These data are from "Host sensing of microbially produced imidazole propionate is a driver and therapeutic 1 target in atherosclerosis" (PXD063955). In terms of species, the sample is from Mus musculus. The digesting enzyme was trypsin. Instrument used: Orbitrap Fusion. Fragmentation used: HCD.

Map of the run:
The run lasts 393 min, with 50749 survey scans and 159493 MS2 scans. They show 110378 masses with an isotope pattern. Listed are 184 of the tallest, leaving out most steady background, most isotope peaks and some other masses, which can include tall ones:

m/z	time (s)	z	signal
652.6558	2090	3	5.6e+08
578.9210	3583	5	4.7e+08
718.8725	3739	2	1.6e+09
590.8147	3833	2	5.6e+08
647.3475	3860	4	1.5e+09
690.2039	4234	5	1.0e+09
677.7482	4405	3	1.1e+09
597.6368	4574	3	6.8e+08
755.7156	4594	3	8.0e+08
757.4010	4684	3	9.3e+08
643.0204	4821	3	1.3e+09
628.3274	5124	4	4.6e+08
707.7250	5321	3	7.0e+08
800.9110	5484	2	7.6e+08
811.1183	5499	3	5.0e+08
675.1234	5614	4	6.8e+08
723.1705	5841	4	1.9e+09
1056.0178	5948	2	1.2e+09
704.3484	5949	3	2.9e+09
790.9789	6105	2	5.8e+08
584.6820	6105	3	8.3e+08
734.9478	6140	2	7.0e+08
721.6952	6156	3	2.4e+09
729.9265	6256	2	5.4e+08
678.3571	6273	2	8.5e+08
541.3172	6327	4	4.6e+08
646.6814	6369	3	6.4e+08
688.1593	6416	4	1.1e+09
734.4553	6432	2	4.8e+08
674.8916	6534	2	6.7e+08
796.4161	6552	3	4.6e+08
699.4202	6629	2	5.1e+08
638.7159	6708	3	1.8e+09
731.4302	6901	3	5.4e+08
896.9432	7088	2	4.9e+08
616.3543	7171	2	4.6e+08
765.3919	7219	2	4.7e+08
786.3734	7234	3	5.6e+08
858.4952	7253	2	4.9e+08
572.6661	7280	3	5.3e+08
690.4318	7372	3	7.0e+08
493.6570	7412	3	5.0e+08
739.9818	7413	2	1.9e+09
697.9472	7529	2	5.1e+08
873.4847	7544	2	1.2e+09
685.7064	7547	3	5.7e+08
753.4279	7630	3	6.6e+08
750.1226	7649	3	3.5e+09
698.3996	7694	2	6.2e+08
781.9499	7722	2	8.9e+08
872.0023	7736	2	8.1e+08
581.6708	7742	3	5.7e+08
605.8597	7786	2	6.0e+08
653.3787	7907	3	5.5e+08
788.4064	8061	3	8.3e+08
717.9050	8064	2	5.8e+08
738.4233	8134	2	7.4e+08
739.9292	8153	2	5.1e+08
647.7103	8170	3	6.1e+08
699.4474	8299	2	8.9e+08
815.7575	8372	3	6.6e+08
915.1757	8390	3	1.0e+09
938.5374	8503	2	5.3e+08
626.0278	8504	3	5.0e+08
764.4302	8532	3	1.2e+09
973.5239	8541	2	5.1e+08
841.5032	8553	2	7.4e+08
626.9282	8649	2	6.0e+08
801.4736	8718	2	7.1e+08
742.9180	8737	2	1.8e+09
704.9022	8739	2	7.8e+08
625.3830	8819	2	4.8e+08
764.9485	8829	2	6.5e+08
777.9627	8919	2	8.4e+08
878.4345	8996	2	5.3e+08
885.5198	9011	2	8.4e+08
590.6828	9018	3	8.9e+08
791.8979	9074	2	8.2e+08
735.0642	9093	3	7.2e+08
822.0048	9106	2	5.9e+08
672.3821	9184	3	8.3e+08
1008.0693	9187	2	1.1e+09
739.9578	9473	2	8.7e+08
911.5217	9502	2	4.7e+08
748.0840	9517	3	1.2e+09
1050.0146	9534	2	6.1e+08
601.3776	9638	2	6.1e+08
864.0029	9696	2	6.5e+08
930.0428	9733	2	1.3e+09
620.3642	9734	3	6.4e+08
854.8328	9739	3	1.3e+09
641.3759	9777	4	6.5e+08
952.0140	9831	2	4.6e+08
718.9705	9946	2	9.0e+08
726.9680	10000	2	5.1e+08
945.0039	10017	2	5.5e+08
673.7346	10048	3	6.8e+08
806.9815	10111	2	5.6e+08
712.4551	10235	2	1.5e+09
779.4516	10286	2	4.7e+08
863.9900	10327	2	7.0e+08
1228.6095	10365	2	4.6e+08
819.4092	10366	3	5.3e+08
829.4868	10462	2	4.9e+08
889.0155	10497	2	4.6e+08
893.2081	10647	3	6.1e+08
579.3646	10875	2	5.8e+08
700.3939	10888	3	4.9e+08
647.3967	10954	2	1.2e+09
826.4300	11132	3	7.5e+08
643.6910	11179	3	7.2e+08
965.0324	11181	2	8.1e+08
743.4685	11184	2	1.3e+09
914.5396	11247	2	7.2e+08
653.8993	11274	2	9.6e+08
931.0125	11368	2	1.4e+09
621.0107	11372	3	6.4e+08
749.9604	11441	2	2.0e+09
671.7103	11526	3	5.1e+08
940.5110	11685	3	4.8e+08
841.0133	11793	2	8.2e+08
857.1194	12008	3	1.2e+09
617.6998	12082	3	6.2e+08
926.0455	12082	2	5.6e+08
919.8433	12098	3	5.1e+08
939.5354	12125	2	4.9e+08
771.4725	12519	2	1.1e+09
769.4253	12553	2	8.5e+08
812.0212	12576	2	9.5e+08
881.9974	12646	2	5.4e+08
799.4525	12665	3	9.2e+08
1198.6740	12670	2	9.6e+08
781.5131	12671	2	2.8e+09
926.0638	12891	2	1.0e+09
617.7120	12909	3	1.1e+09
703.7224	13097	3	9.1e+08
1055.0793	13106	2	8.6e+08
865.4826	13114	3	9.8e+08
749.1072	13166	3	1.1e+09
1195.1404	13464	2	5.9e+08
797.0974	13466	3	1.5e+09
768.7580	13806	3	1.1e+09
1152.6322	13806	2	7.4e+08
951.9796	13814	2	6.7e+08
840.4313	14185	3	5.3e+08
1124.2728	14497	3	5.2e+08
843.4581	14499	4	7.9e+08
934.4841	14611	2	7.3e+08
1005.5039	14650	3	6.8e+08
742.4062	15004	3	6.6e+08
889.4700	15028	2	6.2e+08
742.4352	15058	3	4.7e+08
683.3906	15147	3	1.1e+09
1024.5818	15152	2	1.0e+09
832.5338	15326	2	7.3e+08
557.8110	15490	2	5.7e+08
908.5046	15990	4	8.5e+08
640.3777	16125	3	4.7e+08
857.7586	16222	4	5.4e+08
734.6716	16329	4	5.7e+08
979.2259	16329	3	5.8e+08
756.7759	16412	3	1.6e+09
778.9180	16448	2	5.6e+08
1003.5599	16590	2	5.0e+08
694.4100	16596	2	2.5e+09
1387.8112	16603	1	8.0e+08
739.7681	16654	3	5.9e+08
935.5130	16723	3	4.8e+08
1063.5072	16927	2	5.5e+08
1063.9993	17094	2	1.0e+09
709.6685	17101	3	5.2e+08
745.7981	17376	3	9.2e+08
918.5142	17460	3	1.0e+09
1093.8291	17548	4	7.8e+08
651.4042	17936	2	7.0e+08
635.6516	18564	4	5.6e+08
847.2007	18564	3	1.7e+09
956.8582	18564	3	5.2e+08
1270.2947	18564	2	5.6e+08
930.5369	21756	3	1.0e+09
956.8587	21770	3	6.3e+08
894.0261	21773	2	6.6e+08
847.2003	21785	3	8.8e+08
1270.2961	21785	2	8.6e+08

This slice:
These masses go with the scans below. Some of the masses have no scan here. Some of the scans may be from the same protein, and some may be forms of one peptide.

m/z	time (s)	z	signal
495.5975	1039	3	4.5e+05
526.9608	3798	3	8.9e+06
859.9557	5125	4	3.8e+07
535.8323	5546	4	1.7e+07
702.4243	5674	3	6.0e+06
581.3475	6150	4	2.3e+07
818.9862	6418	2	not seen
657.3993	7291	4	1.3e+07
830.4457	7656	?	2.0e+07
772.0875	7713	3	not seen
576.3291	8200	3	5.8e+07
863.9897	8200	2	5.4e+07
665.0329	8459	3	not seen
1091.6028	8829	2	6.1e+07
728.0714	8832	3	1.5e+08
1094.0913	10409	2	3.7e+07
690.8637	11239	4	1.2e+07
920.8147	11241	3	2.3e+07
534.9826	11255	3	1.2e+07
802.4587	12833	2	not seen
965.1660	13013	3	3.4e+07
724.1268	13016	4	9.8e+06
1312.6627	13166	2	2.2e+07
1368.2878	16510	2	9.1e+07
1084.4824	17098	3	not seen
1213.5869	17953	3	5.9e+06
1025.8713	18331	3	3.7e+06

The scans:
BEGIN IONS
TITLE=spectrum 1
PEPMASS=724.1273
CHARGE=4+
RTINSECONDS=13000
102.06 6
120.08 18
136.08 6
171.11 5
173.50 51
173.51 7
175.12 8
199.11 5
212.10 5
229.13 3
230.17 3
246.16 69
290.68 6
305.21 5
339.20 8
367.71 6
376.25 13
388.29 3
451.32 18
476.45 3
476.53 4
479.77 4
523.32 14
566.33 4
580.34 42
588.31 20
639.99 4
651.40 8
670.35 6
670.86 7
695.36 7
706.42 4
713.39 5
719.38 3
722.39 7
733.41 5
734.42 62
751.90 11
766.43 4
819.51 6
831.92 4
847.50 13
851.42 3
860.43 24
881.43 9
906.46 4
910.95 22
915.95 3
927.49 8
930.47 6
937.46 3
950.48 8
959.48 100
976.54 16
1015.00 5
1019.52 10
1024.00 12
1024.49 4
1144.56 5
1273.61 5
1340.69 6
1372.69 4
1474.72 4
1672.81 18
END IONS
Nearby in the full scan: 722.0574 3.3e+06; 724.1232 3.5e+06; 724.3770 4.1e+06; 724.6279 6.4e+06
Assignment: [+304.2071]-AFGPGLEPTGC[+57.0215]IVDRPAEFTIDAR 99%
Ion assignments:
  959.48 y17++
  246.16 y2
  734.42 b5
  580.34 b3
  860.43 y15++
  910.95 y16++
  588.31 y10++
  120.08 imm F
  976.54 b7
  523.32 b2
  376.25 b1
  847.50 b6
  1024.00 y18++
  751.90 y13++
  1019.52 y9
  950.48 y17-H2O++
  175.12 y1
  695.36 y12++
  722.39 y6
  102.06 imm E
  819.51 a6
  199.11 int. PT
  212.10 int. GPG
  305.21 cleaved tag
  171.11 int. GL
  1015.00 y18-H2O++
  1273.61 y11-NH3
  639.99 y17+++
  831.92 y14++
  706.42 a5
  1372.69 y12-NH3
  229.13 y2-NH3
  851.42 y7

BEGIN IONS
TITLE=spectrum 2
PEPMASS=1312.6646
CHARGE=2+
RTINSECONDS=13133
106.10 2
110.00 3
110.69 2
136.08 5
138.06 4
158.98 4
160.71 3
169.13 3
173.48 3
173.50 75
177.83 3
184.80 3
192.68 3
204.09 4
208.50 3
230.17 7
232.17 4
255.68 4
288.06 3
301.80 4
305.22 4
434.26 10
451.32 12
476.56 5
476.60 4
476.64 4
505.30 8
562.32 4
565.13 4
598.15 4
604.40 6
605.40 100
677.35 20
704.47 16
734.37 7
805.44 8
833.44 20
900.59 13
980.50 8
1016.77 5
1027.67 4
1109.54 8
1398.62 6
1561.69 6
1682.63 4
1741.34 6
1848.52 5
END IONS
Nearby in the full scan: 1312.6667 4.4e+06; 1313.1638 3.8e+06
Assignment: [+304.2071]-EAGDGVFEC[+57.0215]EYYPVVPGK[+304.2071] 99%
Ion assignments:
  605.40 y3
  677.35 b4
  833.44 b6
  704.47 y4
  900.59 y6
  451.32 y1
  434.26 b1
  805.44 a6
  1109.54 b8
  980.50 b7
  505.30 b2
  734.37 b5
  1561.69 b11
  1398.62 b10
  136.08 imm Y
  562.32 b3
  305.22 cleaved tag

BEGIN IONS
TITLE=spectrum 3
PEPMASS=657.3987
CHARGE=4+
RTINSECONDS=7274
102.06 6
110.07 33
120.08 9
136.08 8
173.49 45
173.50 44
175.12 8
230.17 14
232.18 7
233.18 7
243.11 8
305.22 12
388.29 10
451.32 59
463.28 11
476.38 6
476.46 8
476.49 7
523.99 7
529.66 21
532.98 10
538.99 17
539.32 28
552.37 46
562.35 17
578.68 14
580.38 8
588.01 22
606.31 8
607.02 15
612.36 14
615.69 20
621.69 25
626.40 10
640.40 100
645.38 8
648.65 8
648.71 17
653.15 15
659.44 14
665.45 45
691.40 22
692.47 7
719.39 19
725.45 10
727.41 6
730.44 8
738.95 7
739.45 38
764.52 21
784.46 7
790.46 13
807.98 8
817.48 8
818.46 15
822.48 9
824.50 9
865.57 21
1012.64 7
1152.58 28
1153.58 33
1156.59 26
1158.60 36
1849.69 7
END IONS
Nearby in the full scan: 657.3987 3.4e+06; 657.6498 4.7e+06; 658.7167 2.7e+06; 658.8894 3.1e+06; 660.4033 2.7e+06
Assignment: [+304.2071]-TGVEVGK[+304.2071]PTHFTVLTK[+304.2071] 99%
Ion assignments:
  640.40 b7++
  451.32 y1
  552.37 y2
  665.45 y3
  739.45 b9++
  110.07 imm H
  539.32 b10+++ iso1
  621.69 b12+++
  588.01 b11+++
  691.40 b4
  865.57 y5
  764.52 y4
  562.35 b3
  538.99 b10+++
  653.15 parent-NH3++++
  790.46 b5
  305.22 cleaved tag
  463.28 b2
  120.08 imm F
  730.44 b9-H2O++
  807.98 b10++
  1012.64 y6
  102.06 imm E

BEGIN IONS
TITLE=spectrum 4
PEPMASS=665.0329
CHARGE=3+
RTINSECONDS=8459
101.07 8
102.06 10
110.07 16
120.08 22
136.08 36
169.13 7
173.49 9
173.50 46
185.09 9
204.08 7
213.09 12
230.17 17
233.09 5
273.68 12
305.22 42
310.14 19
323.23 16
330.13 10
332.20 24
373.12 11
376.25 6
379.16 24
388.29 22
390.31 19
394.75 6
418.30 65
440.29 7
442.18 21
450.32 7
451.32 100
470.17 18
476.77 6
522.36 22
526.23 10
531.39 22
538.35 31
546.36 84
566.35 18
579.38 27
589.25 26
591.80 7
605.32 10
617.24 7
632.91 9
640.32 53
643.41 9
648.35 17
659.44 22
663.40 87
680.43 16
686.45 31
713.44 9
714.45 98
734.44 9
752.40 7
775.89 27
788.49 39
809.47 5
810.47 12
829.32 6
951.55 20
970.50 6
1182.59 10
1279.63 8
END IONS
Assignment: [+304.2071]-IQPAPPDC[+57.0215]FPDK[+304.2071] 90%
Ion assignments:
  451.32 y1
  714.45 b4
  663.40 y3
  546.36 b2
  418.30 b1
  640.32 y8++
  305.22 cleaved tag
  686.45 a4
  332.20 y3++
  120.08 imm F
  310.14 int. PPD
  390.31 a1
  470.17 int. PPDC[+57.0215]
  566.35 y2
  810.47 y4
  213.09 int. PD
  373.12 int. PDC[+57.0215]
  1182.59 y7
  185.09 int. PD-CO
  643.41 b3
  101.07 imm Q
  1279.63 y8
  617.24 int. PPDC[+57.0215]F
  591.80 y7++
  970.50 y5

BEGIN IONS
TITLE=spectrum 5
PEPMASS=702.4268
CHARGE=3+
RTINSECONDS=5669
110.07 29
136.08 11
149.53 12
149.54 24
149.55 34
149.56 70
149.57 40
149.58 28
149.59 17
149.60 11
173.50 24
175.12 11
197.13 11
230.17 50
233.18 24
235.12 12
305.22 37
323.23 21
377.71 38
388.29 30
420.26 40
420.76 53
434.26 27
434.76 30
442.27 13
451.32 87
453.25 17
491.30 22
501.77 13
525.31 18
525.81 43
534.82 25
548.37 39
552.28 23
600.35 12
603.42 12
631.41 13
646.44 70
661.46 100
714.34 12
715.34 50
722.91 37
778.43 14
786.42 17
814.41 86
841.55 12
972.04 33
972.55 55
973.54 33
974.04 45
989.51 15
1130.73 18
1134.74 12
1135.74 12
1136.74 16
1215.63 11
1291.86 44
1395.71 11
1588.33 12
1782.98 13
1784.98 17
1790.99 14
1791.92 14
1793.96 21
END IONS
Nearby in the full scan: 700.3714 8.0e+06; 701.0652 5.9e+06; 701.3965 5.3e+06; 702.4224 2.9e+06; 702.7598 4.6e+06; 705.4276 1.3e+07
Assignment: [+304.2071]-C[+57.0215]SYVPTK[+304.2071]PIK[+304.2071] 98%
Ion assignments:
  661.46 y3
  451.32 y1
  814.41 b4
  646.44 y6++
  715.34 b3
  1291.86 y6
  305.22 cleaved tag
  722.91 b7++
  552.28 b2
  786.42 a4
  631.41 int. PTK[+304.2071]
  841.55 int. PTK[+304.2071]PI
  136.08 imm Y

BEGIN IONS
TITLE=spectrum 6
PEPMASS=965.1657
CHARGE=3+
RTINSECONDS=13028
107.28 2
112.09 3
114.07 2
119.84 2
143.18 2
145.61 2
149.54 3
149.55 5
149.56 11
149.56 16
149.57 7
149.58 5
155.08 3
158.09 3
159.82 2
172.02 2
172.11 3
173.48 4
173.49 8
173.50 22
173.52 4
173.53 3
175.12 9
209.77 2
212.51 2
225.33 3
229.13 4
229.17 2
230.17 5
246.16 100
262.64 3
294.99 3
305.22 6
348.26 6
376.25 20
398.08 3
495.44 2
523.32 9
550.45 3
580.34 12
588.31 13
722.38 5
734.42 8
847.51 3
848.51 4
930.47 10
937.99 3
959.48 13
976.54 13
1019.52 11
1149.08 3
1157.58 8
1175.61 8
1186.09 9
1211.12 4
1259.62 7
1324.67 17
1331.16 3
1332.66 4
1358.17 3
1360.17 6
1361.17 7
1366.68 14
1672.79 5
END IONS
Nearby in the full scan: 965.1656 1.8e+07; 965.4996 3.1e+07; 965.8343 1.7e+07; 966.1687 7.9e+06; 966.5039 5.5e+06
The same neutral mass as scan 1, at another charge and at about the same time. Shared peaks include scan 1's b5, b7, y1, y2, y6, y9, y10++ and y17++.
Assignment: [+304.2071]-AFGPGLEPTGC[+57.0215]IVDRPAEFTIDAR 90%
Ion assignments:
  246.16 y2
  376.25 b1
  1324.67 b22++
  588.31 y10++
  976.54 b7
  959.48 y17++
  580.34 b3
  1019.52 y9
  1186.09 y22++
  523.32 b2
  175.12 y1
  1175.61 y10
  734.42 b5
  1157.58 y21++
  1259.62 y23++
  305.22 cleaved tag
  348.26 a1
  722.38 y6
  229.13 y2-NH3
  937.99 b15++
  155.08 int. GP
  158.09 y1-NH3
  112.09 imm R-NH3

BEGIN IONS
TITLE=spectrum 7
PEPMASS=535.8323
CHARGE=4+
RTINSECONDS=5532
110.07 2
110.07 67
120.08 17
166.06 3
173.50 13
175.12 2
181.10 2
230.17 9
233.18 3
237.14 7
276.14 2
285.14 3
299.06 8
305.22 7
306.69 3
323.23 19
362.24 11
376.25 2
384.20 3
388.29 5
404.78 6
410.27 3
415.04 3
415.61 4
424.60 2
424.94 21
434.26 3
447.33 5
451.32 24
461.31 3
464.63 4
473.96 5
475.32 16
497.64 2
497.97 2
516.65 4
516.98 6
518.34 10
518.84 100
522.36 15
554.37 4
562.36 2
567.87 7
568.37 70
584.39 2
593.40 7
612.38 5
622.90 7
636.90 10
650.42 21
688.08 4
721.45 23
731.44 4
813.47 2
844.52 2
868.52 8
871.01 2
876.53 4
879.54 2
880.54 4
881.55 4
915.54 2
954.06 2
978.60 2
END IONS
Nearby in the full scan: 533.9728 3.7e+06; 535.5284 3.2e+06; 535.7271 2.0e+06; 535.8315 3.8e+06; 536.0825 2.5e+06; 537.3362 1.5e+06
Assignment: [+304.2071]-AK[+304.2071]LDVHFAGAAK[+304.2071] 99%
Ion assignments:
  518.84 b4++
  568.37 b5++
  110.07 imm H
  451.32 y1
  721.45 y5
  424.94 b6+++
  650.42 y4
  120.08 imm F
  522.36 y2
  636.90 b6++
  868.52 y6
  305.22 cleaved tag
  237.14 int. VH
  593.40 y3
  404.78 b2++
  516.98 b9+++ iso1
  473.96 b7+++
  516.65 b9+++
  384.20 int. VHF
  285.14 int. HF
  497.97 b8+++ iso1
  376.25 b1
  497.64 b8+++
  276.14 int. FAG

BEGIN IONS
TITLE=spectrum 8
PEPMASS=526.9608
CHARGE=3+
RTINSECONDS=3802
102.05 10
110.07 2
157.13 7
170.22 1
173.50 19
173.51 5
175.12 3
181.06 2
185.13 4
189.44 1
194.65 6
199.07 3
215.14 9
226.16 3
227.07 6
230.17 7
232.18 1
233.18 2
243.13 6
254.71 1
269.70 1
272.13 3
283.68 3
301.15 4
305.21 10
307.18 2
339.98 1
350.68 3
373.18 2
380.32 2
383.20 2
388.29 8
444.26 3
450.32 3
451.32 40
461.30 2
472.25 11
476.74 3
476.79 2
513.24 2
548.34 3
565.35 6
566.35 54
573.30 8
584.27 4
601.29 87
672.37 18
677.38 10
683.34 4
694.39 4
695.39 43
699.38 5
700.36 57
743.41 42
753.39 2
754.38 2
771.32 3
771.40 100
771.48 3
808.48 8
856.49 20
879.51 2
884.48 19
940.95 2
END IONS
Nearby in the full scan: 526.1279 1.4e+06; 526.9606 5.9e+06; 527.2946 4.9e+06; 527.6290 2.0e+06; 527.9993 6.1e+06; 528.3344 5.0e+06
Assignment: RDTVEVALEDK[+304.2071] 99%
Ion assignments:
  771.40 b7
  601.29 b5
  700.36 b6
  566.35 y2
  695.39 y3
  743.41 a7
  451.32 y1
  856.49 a8
  884.48 b8
  672.37 a6
  472.25 b4
  305.21 cleaved tag
  677.38 y3-H2O
  102.05 imm E
  215.14 int. LE-CO
  573.30 a5
  808.48 y4
  157.13 int. AL-CO
  243.13 int. LE
  301.15 b5++
  185.13 int. AL
  584.27 b5-NH3
  683.34 b6-NH3
  283.68 y2++
  226.16 y1++
  272.13 b2
  350.68 b6++
  444.26 a4
  548.34 y2-H2O
  879.51 y5
  373.18 b3
  753.39 b7-H2O
  754.38 b7-NH3

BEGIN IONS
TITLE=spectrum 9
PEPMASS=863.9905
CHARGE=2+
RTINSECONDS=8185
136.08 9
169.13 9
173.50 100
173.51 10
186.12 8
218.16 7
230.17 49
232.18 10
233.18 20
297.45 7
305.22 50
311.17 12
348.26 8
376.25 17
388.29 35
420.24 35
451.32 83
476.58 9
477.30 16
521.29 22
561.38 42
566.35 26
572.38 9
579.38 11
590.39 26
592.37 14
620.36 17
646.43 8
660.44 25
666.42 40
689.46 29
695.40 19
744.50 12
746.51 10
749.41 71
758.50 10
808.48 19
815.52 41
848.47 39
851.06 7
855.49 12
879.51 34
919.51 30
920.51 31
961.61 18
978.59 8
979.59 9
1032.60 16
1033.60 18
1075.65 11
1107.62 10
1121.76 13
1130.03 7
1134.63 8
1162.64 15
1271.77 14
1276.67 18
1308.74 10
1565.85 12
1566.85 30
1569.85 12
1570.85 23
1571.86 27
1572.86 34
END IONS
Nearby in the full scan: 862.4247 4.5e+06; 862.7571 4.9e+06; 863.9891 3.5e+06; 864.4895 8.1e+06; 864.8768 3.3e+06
Relative to scan 8, this peptide measures about 148.11 Da heavier. Recurring here: scan 8's y1, y2, y3, y4 and y5. Shifted by that mass: scan 8's b2 to 420.24 (b1 here), b3 to 521.29 (b2 here), b4 to 620.36 (b3 here), b5 to 749.41 (b4 here), b6 to 848.47 (b5 here).
Assignment: [+304.2071]-DTVEVALEDK[+304.2071] 99%
Ion assignments:
  451.32 y1
  749.41 b4
  305.22 cleaved tag
  848.47 b5
  420.24 b1
  879.51 y5
  920.51 b6 iso1
  919.51 b6
  566.35 y2
  521.29 b2
  695.40 y3
  808.48 y4
  1033.60 b7 iso1
  1276.67 b9
  620.36 b3
  1032.60 b7
  592.37 a3
  855.49 parent-NH3++
  1107.62 y7
  979.59 y6 iso1
  978.59 y6
Further peaks fit a co-eluting peptide: [+304.2071]-ATLVK[+304.2071]PTPVNVPVSQK[+304.2071] (3+), giving b2 477.30, y2 579.38, b3 590.39, y3 666.42, b4 689.46, y6 961.61, y7 1075.65, b5 1121.76, y9 1271.77

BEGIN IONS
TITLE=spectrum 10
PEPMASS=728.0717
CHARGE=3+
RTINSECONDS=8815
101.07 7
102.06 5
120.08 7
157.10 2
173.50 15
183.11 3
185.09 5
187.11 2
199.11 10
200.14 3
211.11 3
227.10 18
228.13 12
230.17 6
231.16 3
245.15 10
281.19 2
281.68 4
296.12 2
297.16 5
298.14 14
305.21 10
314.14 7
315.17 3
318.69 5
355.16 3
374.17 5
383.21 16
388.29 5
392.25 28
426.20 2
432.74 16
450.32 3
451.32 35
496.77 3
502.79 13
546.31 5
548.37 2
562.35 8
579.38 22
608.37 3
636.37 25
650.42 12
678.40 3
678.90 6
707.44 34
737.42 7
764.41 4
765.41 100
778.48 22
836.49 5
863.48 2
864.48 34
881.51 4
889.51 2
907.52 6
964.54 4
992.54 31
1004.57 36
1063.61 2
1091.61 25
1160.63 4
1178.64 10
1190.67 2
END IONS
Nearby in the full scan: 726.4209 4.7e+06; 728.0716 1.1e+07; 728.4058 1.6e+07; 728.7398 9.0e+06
Assignment: [+304.2071]-SPFEVQVSPEAGAQK[+304.2071] 99%
Ion assignments:
  765.41 b4
  1004.57 y7
  451.32 y1
  864.48 b5
  707.44 y4
  992.54 b6
  392.25 b1
  1091.61 b7
  636.37 b3
  579.38 y2
  778.48 y5
  227.10 int. PE
  298.14 int. PEA
  502.79 y7++
  228.13 int. VQ
  650.42 y3
  1178.64 b8
  199.11 int. PE-CO
  305.21 cleaved tag
  562.35 y2-NH3
  120.08 imm F
  101.07 imm Q
  314.14 int. SPE
  737.42 a4
  907.52 y6
  185.09 int. SP
  297.16 int. QVS-H2O
  836.49 a5
  102.06 imm E
  546.31 y8++
  374.17 int. PFE
  1160.63 b8-H2O
  964.54 a6
  281.68 y2-NH3++
  608.37 a3
  200.14 int. VQ-CO
  355.16 int. PEAG
  315.17 int. QVS
  157.10 int. SP-CO
  187.11 int. VS
  1063.61 a7
  1190.67 y9
  889.51 y6-H2O
  426.20 int. PEAGA
  296.12 int. SPE-H2O

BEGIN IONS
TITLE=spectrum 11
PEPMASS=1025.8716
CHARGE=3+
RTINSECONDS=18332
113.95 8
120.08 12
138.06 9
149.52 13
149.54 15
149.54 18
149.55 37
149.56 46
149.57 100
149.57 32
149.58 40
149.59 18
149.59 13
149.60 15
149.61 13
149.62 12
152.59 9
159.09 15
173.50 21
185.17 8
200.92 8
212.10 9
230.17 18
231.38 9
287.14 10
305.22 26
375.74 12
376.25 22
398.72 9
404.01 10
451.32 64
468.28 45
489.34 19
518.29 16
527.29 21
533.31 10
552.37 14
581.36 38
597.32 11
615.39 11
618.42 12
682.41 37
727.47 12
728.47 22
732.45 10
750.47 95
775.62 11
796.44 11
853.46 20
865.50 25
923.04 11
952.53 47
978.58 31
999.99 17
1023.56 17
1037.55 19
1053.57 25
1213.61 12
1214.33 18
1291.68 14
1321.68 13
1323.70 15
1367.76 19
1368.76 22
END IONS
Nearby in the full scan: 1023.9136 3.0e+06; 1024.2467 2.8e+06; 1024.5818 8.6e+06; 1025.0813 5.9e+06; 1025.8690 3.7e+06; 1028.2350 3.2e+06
Assignment: [+304.2071]-ALFC[+57.0215]GVTC[+57.0215]ALDSDGNLVLDPTTK[+304.2071] 99%
Ion assignments:
  750.47 y4
  451.32 y1
  952.53 b6
  978.58 y6
  305.22 cleaved tag
  865.50 y5
  1053.57 b7
  376.25 b1
  853.46 b5
  489.34 b2
  552.37 y2
  1213.61 b8
  375.74 y4++
  120.08 imm F
  796.44 b4
  732.45 y4-H2O

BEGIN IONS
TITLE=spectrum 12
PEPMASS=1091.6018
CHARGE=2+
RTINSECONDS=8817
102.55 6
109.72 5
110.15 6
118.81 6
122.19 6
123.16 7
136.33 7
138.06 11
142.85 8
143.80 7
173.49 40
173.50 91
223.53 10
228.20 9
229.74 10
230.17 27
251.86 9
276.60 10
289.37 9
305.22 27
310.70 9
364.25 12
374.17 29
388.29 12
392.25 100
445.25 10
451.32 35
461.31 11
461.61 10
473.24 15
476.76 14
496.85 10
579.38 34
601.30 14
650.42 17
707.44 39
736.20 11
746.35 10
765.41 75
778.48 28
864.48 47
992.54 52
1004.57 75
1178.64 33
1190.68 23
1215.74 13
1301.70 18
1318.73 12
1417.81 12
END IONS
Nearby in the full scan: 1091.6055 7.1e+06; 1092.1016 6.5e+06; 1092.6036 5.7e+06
Same neutral mass as scan 10, in a different charge state and at about the same time. Shared peaks include scan 10's b8, y1, y2, y3, y4, y5, y7 and y9.
Assignment: [+304.2071]-SPFEVQVSPEAGAQK[+304.2071] 99%
Ion assignments:
  392.25 b1
  765.41 b4
  1004.57 y7
  992.54 b6
  864.48 b5
  707.44 y4
  451.32 y1
  579.38 y2
  1178.64 b8
  374.17 int. PFE
  778.48 y5
  305.22 cleaved tag
  1190.68 y9
  1301.70 y10-NH3
  650.42 y3
  473.24 int. PFEV
  601.30 int. PFEVQ
  1318.73 y10
  364.25 a1
  1417.81 y11
  461.31 a2

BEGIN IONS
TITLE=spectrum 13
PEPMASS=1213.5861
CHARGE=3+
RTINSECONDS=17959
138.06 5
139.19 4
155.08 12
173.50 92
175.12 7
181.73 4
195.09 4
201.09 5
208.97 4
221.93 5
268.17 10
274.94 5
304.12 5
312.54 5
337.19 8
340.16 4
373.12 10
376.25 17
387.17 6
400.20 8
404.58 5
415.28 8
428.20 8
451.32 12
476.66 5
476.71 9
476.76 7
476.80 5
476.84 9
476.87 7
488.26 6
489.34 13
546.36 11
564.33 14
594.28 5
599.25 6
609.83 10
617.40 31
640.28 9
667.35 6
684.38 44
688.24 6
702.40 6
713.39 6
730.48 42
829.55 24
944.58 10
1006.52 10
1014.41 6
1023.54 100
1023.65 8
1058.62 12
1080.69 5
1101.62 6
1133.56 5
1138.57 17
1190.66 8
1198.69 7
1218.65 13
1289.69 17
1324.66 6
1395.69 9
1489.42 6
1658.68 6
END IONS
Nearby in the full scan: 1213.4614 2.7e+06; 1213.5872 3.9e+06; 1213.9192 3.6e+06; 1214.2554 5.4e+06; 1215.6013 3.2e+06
Assignment: [+304.2071]-ALGALVDNC[+57.0215]APGLC[+57.0215]PDWEAWDPNQPVQNAR 99%
Ion assignments:
  1023.54 y9
  684.38 y6
  730.48 b5
  617.40 b4
  829.55 b6
  1289.69 b10
  376.25 b1
  1138.57 y10
  489.34 b2
  1218.65 b9
  155.08 int. PG
  1058.62 b8
  546.36 b3
  373.12 int. C[+57.0215]PD
  1006.52 y9-NH3
  944.58 b7
  268.17 int. PGL
  640.28 int. PGLC[+57.0215]PD
  1395.69 y12
  428.20 int. PGLC[+57.0215]
  1190.66 a9
  175.12 y1
  488.26 y4
  1324.66 y11
  387.17 int. WEA
  667.35 y6-NH3
  599.25 int. PDWEA
  201.09 int. EA
  340.16 int. PNQ

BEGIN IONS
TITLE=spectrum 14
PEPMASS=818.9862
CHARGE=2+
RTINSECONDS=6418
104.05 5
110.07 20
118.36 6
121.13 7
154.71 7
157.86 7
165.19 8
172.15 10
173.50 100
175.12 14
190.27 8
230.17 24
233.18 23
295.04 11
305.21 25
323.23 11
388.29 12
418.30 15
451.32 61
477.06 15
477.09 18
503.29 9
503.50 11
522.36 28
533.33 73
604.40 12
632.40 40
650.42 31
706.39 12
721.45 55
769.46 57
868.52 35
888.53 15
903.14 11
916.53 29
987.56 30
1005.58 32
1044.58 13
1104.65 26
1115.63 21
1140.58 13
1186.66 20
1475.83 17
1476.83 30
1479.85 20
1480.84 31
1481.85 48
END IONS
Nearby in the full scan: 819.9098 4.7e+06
Compared with scan 7, the neutral mass is about 503.34 Da lighter. Shared peaks include scan 7's y1, y2, y4, y5 and y6.
Assignment: [+304.2071]-LDVHFAGAAK[+304.2071] 99%
Ion assignments:
  533.33 b2
  451.32 y1
  769.46 b4
  721.45 y5
  632.40 b3
  868.52 y6
  1005.58 y7
  650.42 y4
  987.56 b6
  916.53 b5
  522.36 y2
  1104.65 y8
  305.21 cleaved tag
  1115.63 b8
  110.07 imm H
  1186.66 b9
  888.53 a5
  418.30 b1
  1044.58 b7
  604.40 a3
  503.29 y7++

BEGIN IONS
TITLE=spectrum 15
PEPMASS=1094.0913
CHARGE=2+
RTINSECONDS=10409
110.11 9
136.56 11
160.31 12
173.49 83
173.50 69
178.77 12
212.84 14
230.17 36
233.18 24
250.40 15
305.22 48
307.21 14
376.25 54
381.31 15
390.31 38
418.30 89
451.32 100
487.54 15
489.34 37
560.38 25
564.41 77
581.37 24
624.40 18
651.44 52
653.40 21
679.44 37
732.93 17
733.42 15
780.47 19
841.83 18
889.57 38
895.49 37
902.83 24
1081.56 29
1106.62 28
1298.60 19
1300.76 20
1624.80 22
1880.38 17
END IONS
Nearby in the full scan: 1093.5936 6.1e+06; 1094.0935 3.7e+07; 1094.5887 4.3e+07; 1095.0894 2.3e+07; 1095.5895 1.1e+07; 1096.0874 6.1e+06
Assignment: [+304.2071]-LYAQDADGC[+57.0215]PIDIK[+304.2071] 90%
Ion assignments:
  451.32 y1
  418.30 b1
  564.41 y2
  305.22 cleaved tag
  889.57 y5
  390.31 a1
  895.49 b5
  679.44 y3
  1081.56 b7
  1106.62 y7
  581.37 b2
  780.47 b4
  1298.60 b9
  624.40 a3

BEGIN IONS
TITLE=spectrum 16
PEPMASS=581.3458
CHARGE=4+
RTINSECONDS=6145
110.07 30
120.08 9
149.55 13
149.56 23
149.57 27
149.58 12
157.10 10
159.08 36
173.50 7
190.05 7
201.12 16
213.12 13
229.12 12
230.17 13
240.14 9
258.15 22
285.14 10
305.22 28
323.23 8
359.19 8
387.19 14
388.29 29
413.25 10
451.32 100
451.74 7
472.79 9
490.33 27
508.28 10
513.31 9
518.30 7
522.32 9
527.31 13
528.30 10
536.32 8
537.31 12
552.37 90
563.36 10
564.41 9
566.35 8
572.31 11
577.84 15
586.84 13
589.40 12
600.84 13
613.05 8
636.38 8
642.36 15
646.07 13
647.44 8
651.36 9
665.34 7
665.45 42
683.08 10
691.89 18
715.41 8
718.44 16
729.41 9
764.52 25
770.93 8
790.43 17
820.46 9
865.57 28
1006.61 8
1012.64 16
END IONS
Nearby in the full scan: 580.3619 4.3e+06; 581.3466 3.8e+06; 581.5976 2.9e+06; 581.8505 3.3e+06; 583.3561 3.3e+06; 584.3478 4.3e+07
Relative to scan 3, this peptide measures about 304.21 Da lighter. Recurring here: scan 3's y1, y2, y3, y4, y5 and y6. Moved by the same mass: that scan's b2 to 159.08, b3 to 258.15, b4 to 387.19.
Assignment: TGVEVGK[+304.2071]PTHFTVLTK[+304.2071] 99%
Ion assignments:
  451.32 y1
  552.37 y2
  665.45 y3
  159.08 b2
  110.07 imm H
  305.22 cleaved tag
  865.57 y5
  490.33 int. GK[+304.2071]
  764.52 y4
  258.15 b3
  718.44 int. EVGK[+304.2071]
  1012.64 y6
  201.12 int. TV
  387.19 b4
  646.07 y12+++
  229.12 int. VE
  589.40 int. VGK[+304.2071]
  157.10 int. GV
  285.14 int. HF
  729.41 b11++
  820.46 b13-H2O++
  120.08 imm F
  240.14 b3-H2O
  566.35 y7-H2O++
  613.05 y11+++
  359.19 a4
  770.93 b12-H2O++
  647.44 y3-H2O

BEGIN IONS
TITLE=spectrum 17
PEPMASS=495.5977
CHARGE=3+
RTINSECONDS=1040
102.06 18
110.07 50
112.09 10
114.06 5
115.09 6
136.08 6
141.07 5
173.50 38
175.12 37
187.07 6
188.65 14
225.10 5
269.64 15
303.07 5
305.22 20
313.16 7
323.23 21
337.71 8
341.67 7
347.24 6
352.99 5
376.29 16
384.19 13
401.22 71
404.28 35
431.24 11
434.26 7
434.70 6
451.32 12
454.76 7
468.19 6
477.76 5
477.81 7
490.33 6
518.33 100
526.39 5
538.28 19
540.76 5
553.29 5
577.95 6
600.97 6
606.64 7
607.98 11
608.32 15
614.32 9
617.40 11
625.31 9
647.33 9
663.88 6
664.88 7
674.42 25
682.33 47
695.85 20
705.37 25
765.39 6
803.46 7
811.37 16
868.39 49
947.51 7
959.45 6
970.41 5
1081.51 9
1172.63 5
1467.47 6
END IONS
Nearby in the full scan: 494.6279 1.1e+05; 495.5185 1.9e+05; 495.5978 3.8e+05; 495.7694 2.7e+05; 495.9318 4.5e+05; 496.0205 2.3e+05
Assignment: [+304.2071]-VNVGEGSHPER 99%
Ion assignments:
  518.33 b2
  401.22 y3
  110.07 imm H
  868.39 y8
  682.33 y6
  175.12 y1
  404.28 b1
  674.42 b4
  305.22 cleaved tag
  538.28 y4
  102.06 imm E
  376.29 a1
  811.37 y7
  269.64 y4++
  384.19 y3-NH3
  617.40 b3
  112.09 imm R-NH3
  1081.51 y10
  647.33 b10-NH3++
  625.31 y5
  341.67 y6++
  313.16 y5++
  803.46 b5
  947.51 b7
  187.07 int. GE
  490.33 a2
  434.70 y8++
  225.10 int. SH

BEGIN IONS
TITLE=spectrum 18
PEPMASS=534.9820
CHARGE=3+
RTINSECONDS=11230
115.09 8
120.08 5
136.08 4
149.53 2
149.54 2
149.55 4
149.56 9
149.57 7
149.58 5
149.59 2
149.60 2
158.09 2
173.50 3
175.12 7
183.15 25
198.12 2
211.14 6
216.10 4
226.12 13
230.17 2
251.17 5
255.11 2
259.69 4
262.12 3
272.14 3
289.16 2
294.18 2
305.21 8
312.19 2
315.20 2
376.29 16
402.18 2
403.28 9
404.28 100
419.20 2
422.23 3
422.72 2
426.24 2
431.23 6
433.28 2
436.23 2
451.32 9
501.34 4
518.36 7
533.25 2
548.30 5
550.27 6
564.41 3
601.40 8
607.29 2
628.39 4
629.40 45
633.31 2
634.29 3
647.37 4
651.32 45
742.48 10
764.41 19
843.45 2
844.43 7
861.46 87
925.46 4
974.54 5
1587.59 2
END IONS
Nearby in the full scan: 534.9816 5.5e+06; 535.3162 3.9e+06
Assignment: [+304.2071]-VPQLPITNFNR 99%
Ion assignments:
  404.28 b1
  861.46 y7
  629.40 b3
  651.32 y5
  183.15 int. LP-CO
  764.41 y6
  376.29 a1
  226.12 int. PQ
  742.48 b4
  601.40 a3
  305.21 cleaved tag
  844.43 y7-NH3
  175.12 y1
  550.27 y4
  431.23 y7++
  211.14 int. LP
  120.08 imm F
  974.54 y8
  501.34 b2
  216.10 int. TN
  272.14 y2-NH3
  422.23 y7-H2O++
  262.12 int. NF
  634.29 y5-NH3
  843.45 y7-H2O
  426.24 int. PITN
  294.18 int. PIT-H2O
  436.23 y3
  312.19 int. PIT
  158.09 y1-NH3
  422.72 y7-NH3++
  533.25 y4-NH3
  289.16 y2
  419.20 y3-NH3
  198.12 int. PQ-CO
  633.31 y5-H2O

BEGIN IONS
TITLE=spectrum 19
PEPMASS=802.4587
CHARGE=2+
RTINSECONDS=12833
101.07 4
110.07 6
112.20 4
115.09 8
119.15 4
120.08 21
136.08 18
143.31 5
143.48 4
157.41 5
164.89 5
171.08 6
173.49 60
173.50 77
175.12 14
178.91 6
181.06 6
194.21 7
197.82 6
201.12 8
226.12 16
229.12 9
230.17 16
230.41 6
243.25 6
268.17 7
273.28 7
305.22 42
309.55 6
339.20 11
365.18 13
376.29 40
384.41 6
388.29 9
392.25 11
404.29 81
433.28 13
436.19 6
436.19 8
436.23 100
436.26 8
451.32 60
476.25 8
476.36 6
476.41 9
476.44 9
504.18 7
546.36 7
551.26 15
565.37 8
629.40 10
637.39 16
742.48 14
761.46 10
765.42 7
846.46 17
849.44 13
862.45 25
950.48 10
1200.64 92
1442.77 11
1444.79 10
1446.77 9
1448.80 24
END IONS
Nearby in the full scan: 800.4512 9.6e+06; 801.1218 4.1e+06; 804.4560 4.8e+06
Compared with scan 18, this peptide measures about 0.98 Da heavier. Shared peaks include that scan's b1, b3, b4, y1 and y3. Moved by the same mass: that scan's y4 to 551.26, y7 to 862.45.
Assignment: [+304.2071]-VPQLPITN[+0.9840]FNR 98%
Ion assignments:
  436.23 y3
  1200.64 y10
  404.29 b1
  305.22 cleaved tag
  376.29 a1
  862.45 y7
  120.08 imm F
  551.26 y4
  742.48 b4
  175.12 y1
  339.20 int. PQL
  629.40 b3
  436.26 int. PQLP
  101.07 imm Q

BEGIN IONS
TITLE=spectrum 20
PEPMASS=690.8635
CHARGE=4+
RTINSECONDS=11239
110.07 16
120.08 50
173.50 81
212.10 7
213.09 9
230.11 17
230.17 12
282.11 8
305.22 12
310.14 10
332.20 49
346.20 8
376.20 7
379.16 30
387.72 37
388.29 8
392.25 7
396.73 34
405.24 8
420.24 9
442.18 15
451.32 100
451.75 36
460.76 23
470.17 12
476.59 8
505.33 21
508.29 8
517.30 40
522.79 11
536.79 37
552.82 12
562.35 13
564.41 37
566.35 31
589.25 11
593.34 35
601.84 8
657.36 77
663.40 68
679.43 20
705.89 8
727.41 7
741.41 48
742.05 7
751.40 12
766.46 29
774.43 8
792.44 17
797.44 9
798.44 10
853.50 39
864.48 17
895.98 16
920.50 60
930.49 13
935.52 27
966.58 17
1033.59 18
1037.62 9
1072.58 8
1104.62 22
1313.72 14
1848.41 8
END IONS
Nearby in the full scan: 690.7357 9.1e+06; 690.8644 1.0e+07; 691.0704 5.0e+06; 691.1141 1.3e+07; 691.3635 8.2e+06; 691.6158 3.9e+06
Against scan 4, this peptide measures about 767.35 Da heavier. Recurring here: scan 4's y1, y2, y3 and y3++. Shifted by that mass: scan 4's b2 to 1313.72 (b9 here).
Assignment: [+304.2071]-DSPFIAHIQPAPPDC[+57.0215]FPDK[+304.2071] 99%
Ion assignments:
  451.32 y1
  657.36 b9++
  663.40 y3
  120.08 imm F
  332.20 y3++
  741.41 b11++
  536.79 b7++
  593.34 b8++
  566.35 y2
  935.52 b6
  864.48 b5
  110.07 imm H
  895.98 b14++
  1313.72 b9
  305.22 cleaved tag
  751.40 b4
  470.17 int. PPDC[+57.0215]
  310.14 int. PPD
  213.09 int. PD
  420.24 b1
  1072.58 b7
  705.89 b10++
  392.25 a1

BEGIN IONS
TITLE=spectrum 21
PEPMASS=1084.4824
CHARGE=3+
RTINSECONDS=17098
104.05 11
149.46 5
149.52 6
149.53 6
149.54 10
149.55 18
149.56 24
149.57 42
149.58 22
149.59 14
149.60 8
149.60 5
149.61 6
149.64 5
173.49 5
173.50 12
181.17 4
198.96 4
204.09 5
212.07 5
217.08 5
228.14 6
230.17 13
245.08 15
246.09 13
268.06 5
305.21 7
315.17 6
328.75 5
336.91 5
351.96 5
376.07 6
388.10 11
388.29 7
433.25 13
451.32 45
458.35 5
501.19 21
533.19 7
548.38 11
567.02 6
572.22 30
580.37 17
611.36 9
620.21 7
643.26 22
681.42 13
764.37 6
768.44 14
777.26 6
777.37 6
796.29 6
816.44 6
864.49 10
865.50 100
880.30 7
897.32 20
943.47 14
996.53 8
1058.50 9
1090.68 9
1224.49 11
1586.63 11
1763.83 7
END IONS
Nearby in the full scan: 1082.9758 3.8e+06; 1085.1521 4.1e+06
Assignment: [+42.0106]-MMNNSNYSDASGLGLVDEADEMPSTEK[+304.2071] 90%
Ion assignments:
  865.50 y5
  451.32 y1
  897.32 b7
  580.37 y2
  768.44 y4
  681.42 y3
  433.25 y5++
  104.05 imm M
  996.53 y6
  533.19 b4
  305.21 cleaved tag
  880.30 b7-NH3
  620.21 b5
  315.17 int. SGLG
  228.14 int. GLG

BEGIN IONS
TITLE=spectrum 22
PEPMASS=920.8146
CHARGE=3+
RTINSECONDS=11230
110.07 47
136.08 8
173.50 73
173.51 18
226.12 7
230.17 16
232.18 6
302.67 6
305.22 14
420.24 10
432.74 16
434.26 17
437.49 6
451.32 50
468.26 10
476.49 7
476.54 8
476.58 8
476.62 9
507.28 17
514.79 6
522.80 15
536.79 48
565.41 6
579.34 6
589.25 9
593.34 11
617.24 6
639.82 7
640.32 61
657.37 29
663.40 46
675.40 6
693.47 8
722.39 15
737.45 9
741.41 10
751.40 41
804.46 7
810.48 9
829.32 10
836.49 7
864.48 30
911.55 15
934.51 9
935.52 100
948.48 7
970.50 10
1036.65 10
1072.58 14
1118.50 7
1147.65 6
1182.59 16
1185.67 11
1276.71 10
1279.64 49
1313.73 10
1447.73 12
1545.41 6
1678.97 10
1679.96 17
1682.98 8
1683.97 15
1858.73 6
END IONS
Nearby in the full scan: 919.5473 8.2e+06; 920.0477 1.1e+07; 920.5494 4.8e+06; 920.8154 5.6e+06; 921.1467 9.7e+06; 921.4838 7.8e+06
Same neutral mass as scan 20, in a different charge state and at about the same time. The peaks in common include scan 20's b7, b7++, b8++, b9, b9++, b11++, y1 and y3.
Assignment: [+304.2071]-DSPFIAHIQPAPPDC[+57.0215]FPDK[+304.2071] 99%
Ion assignments:
  935.52 b6
  640.32 y8++
  451.32 y1
  1279.64 y8
  536.79 b7++
  110.07 imm H
  663.40 y3
  751.40 b4
  864.48 b5
  657.37 b9++
  507.28 b2
  1182.59 y7
  1072.58 b7
  305.22 cleaved tag
  1447.73 y10
  593.34 b8++
  1185.67 b8
  970.50 y5
  741.41 b11++
  420.24 b1
  1313.73 b9
  810.48 y4
  836.49 a5
  226.12 int. QP
  617.24 int. PPDC[+57.0215]F

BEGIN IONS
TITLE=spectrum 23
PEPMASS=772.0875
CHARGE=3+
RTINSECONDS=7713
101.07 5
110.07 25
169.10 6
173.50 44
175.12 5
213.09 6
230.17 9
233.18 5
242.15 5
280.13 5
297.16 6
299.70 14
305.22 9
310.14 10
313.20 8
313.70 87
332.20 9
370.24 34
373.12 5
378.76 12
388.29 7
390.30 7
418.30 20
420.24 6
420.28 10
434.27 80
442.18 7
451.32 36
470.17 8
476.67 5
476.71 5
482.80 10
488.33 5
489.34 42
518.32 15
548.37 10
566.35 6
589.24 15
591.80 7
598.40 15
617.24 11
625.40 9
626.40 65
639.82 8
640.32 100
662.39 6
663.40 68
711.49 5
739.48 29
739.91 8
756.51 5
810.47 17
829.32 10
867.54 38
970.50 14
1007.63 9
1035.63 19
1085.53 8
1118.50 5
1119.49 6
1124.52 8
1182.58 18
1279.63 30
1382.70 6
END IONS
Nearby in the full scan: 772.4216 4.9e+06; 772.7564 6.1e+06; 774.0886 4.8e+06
Relative to scan 4, the neutral mass is about 321.16 Da heavier. Shared peaks include that scan's y3, y3++, y4, y5, y7, y7++, y8 and y8++. Moved by the same mass: that scan's b2 to 867.54 (b5 here), b4 to 1035.63 (b7 here).
Assignment: [+304.2071]-IAHIQPAPPDC[+57.0215]FPDK[+304.2071] 99%
Ion assignments:
  640.32 y8++
  313.70 b3++
  434.27 b5++
  663.40 y3
  626.40 b3
  489.34 b2
  867.54 b5
  451.32 y1
  370.24 b4++
  1279.63 y8
  739.48 b4
  110.07 imm H
  418.30 b1
  1035.63 b7
  1182.58 y7
  810.47 y4
  598.40 a3
  518.32 b7++
  970.50 y5
  617.24 int. PPDC[+57.0215]F
  310.14 int. PPD
  482.80 b6++
  1007.63 a7
  305.22 cleaved tag
  332.20 y3++
  1085.53 y6
  470.17 int. PPDC[+57.0215]
  390.30 a1
  591.80 y7++
  566.35 y2
  297.16 int. QPA
  213.09 int. PD
  169.10 int. PA
  711.49 a4
  101.07 imm Q
  373.12 int. PDC[+57.0215]
  242.15 int. IQ

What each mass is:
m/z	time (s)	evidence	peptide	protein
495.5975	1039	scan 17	[+304.2071]-VNVGEGSHPER	Flnc
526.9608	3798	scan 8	RDTVEVALEDK[+304.2071]	Flnc
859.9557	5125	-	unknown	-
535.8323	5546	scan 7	[+304.2071]-AK[+304.2071]LDVHFAGAAK[+304.2071]	Flnc
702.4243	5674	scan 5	[+304.2071]-C[+57.0215]SYVPTK[+304.2071]PIK[+304.2071]	Flnc
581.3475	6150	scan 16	TGVEVGK[+304.2071]PTHFTVLTK[+304.2071]	Flnc
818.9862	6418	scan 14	[+304.2071]-LDVHFAGAAK[+304.2071]	Flnc
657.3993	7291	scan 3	[+304.2071]-TGVEVGK[+304.2071]PTHFTVLTK[+304.2071]	Flnc
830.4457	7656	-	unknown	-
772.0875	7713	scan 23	[+304.2071]-IAHIQPAPPDC[+57.0215]FPDK[+304.2071]	Flnc
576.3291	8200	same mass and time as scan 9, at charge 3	[+304.2071]-DTVEVALEDK[+304.2071]	Flnc
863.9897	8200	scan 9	[+304.2071]-DTVEVALEDK[+304.2071]	Flnc
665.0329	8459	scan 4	[+304.2071]-IQPAPPDC[+57.0215]FPDK[+304.2071]	Flnc
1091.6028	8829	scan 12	[+304.2071]-SPFEVQVSPEAGAQK[+304.2071]	Flnc
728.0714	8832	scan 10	[+304.2071]-SPFEVQVSPEAGAQK[+304.2071]	Flnc
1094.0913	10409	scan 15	[+304.2071]-LYAQDADGC[+57.0215]PIDIK[+304.2071]	Flnc
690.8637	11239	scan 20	[+304.2071]-DSPFIAHIQPAPPDC[+57.0215]FPDK[+304.2071]	Flnc
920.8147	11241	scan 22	[+304.2071]-DSPFIAHIQPAPPDC[+57.0215]FPDK[+304.2071]	Flnc
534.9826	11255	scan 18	[+304.2071]-VPQLPITNFNR	Flnc
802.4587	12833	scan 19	[+304.2071]-VPQLPITN[+0.9840]FNR	Flnc
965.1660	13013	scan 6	[+304.2071]-AFGPGLEPTGC[+57.0215]IVDRPAEFTIDAR	Flnc
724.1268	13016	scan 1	[+304.2071]-AFGPGLEPTGC[+57.0215]IVDRPAEFTIDAR	Flnc
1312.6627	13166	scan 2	[+304.2071]-EAGDGVFEC[+57.0215]EYYPVVPGK[+304.2071]	Flnc
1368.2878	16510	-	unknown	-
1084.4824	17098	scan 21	[+42.0106]-MMNNSNYSDASGLGLVDEADEMPSTEK[+304.2071]	Flnc
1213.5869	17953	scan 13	[+304.2071]-ALGALVDNC[+57.0215]APGLC[+57.0215]PDWEAWDPNQPVQNAR	Flnc
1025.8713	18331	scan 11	[+304.2071]-ALFC[+57.0215]GVTC[+57.0215]ALDSDGNLVLDPTTK[+304.2071]	Exosc5

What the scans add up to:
- Scans 1, 2, 3, 4, 5, 6, 7, 8, 9, 10, 12, 13, 14, 15, 16, 17, 18, 19, 20, 21, 22 and 23: 17 peptides of Filamin-C (Flnc, Q8VHX6). These scans cover residues 1-27, 174-184, 191-220, 422-432, 528-545, 560-574, 652-670, 673-696, 705-718, 729-738, 757-767, 881-896 and 901-912 of its 2726 residues.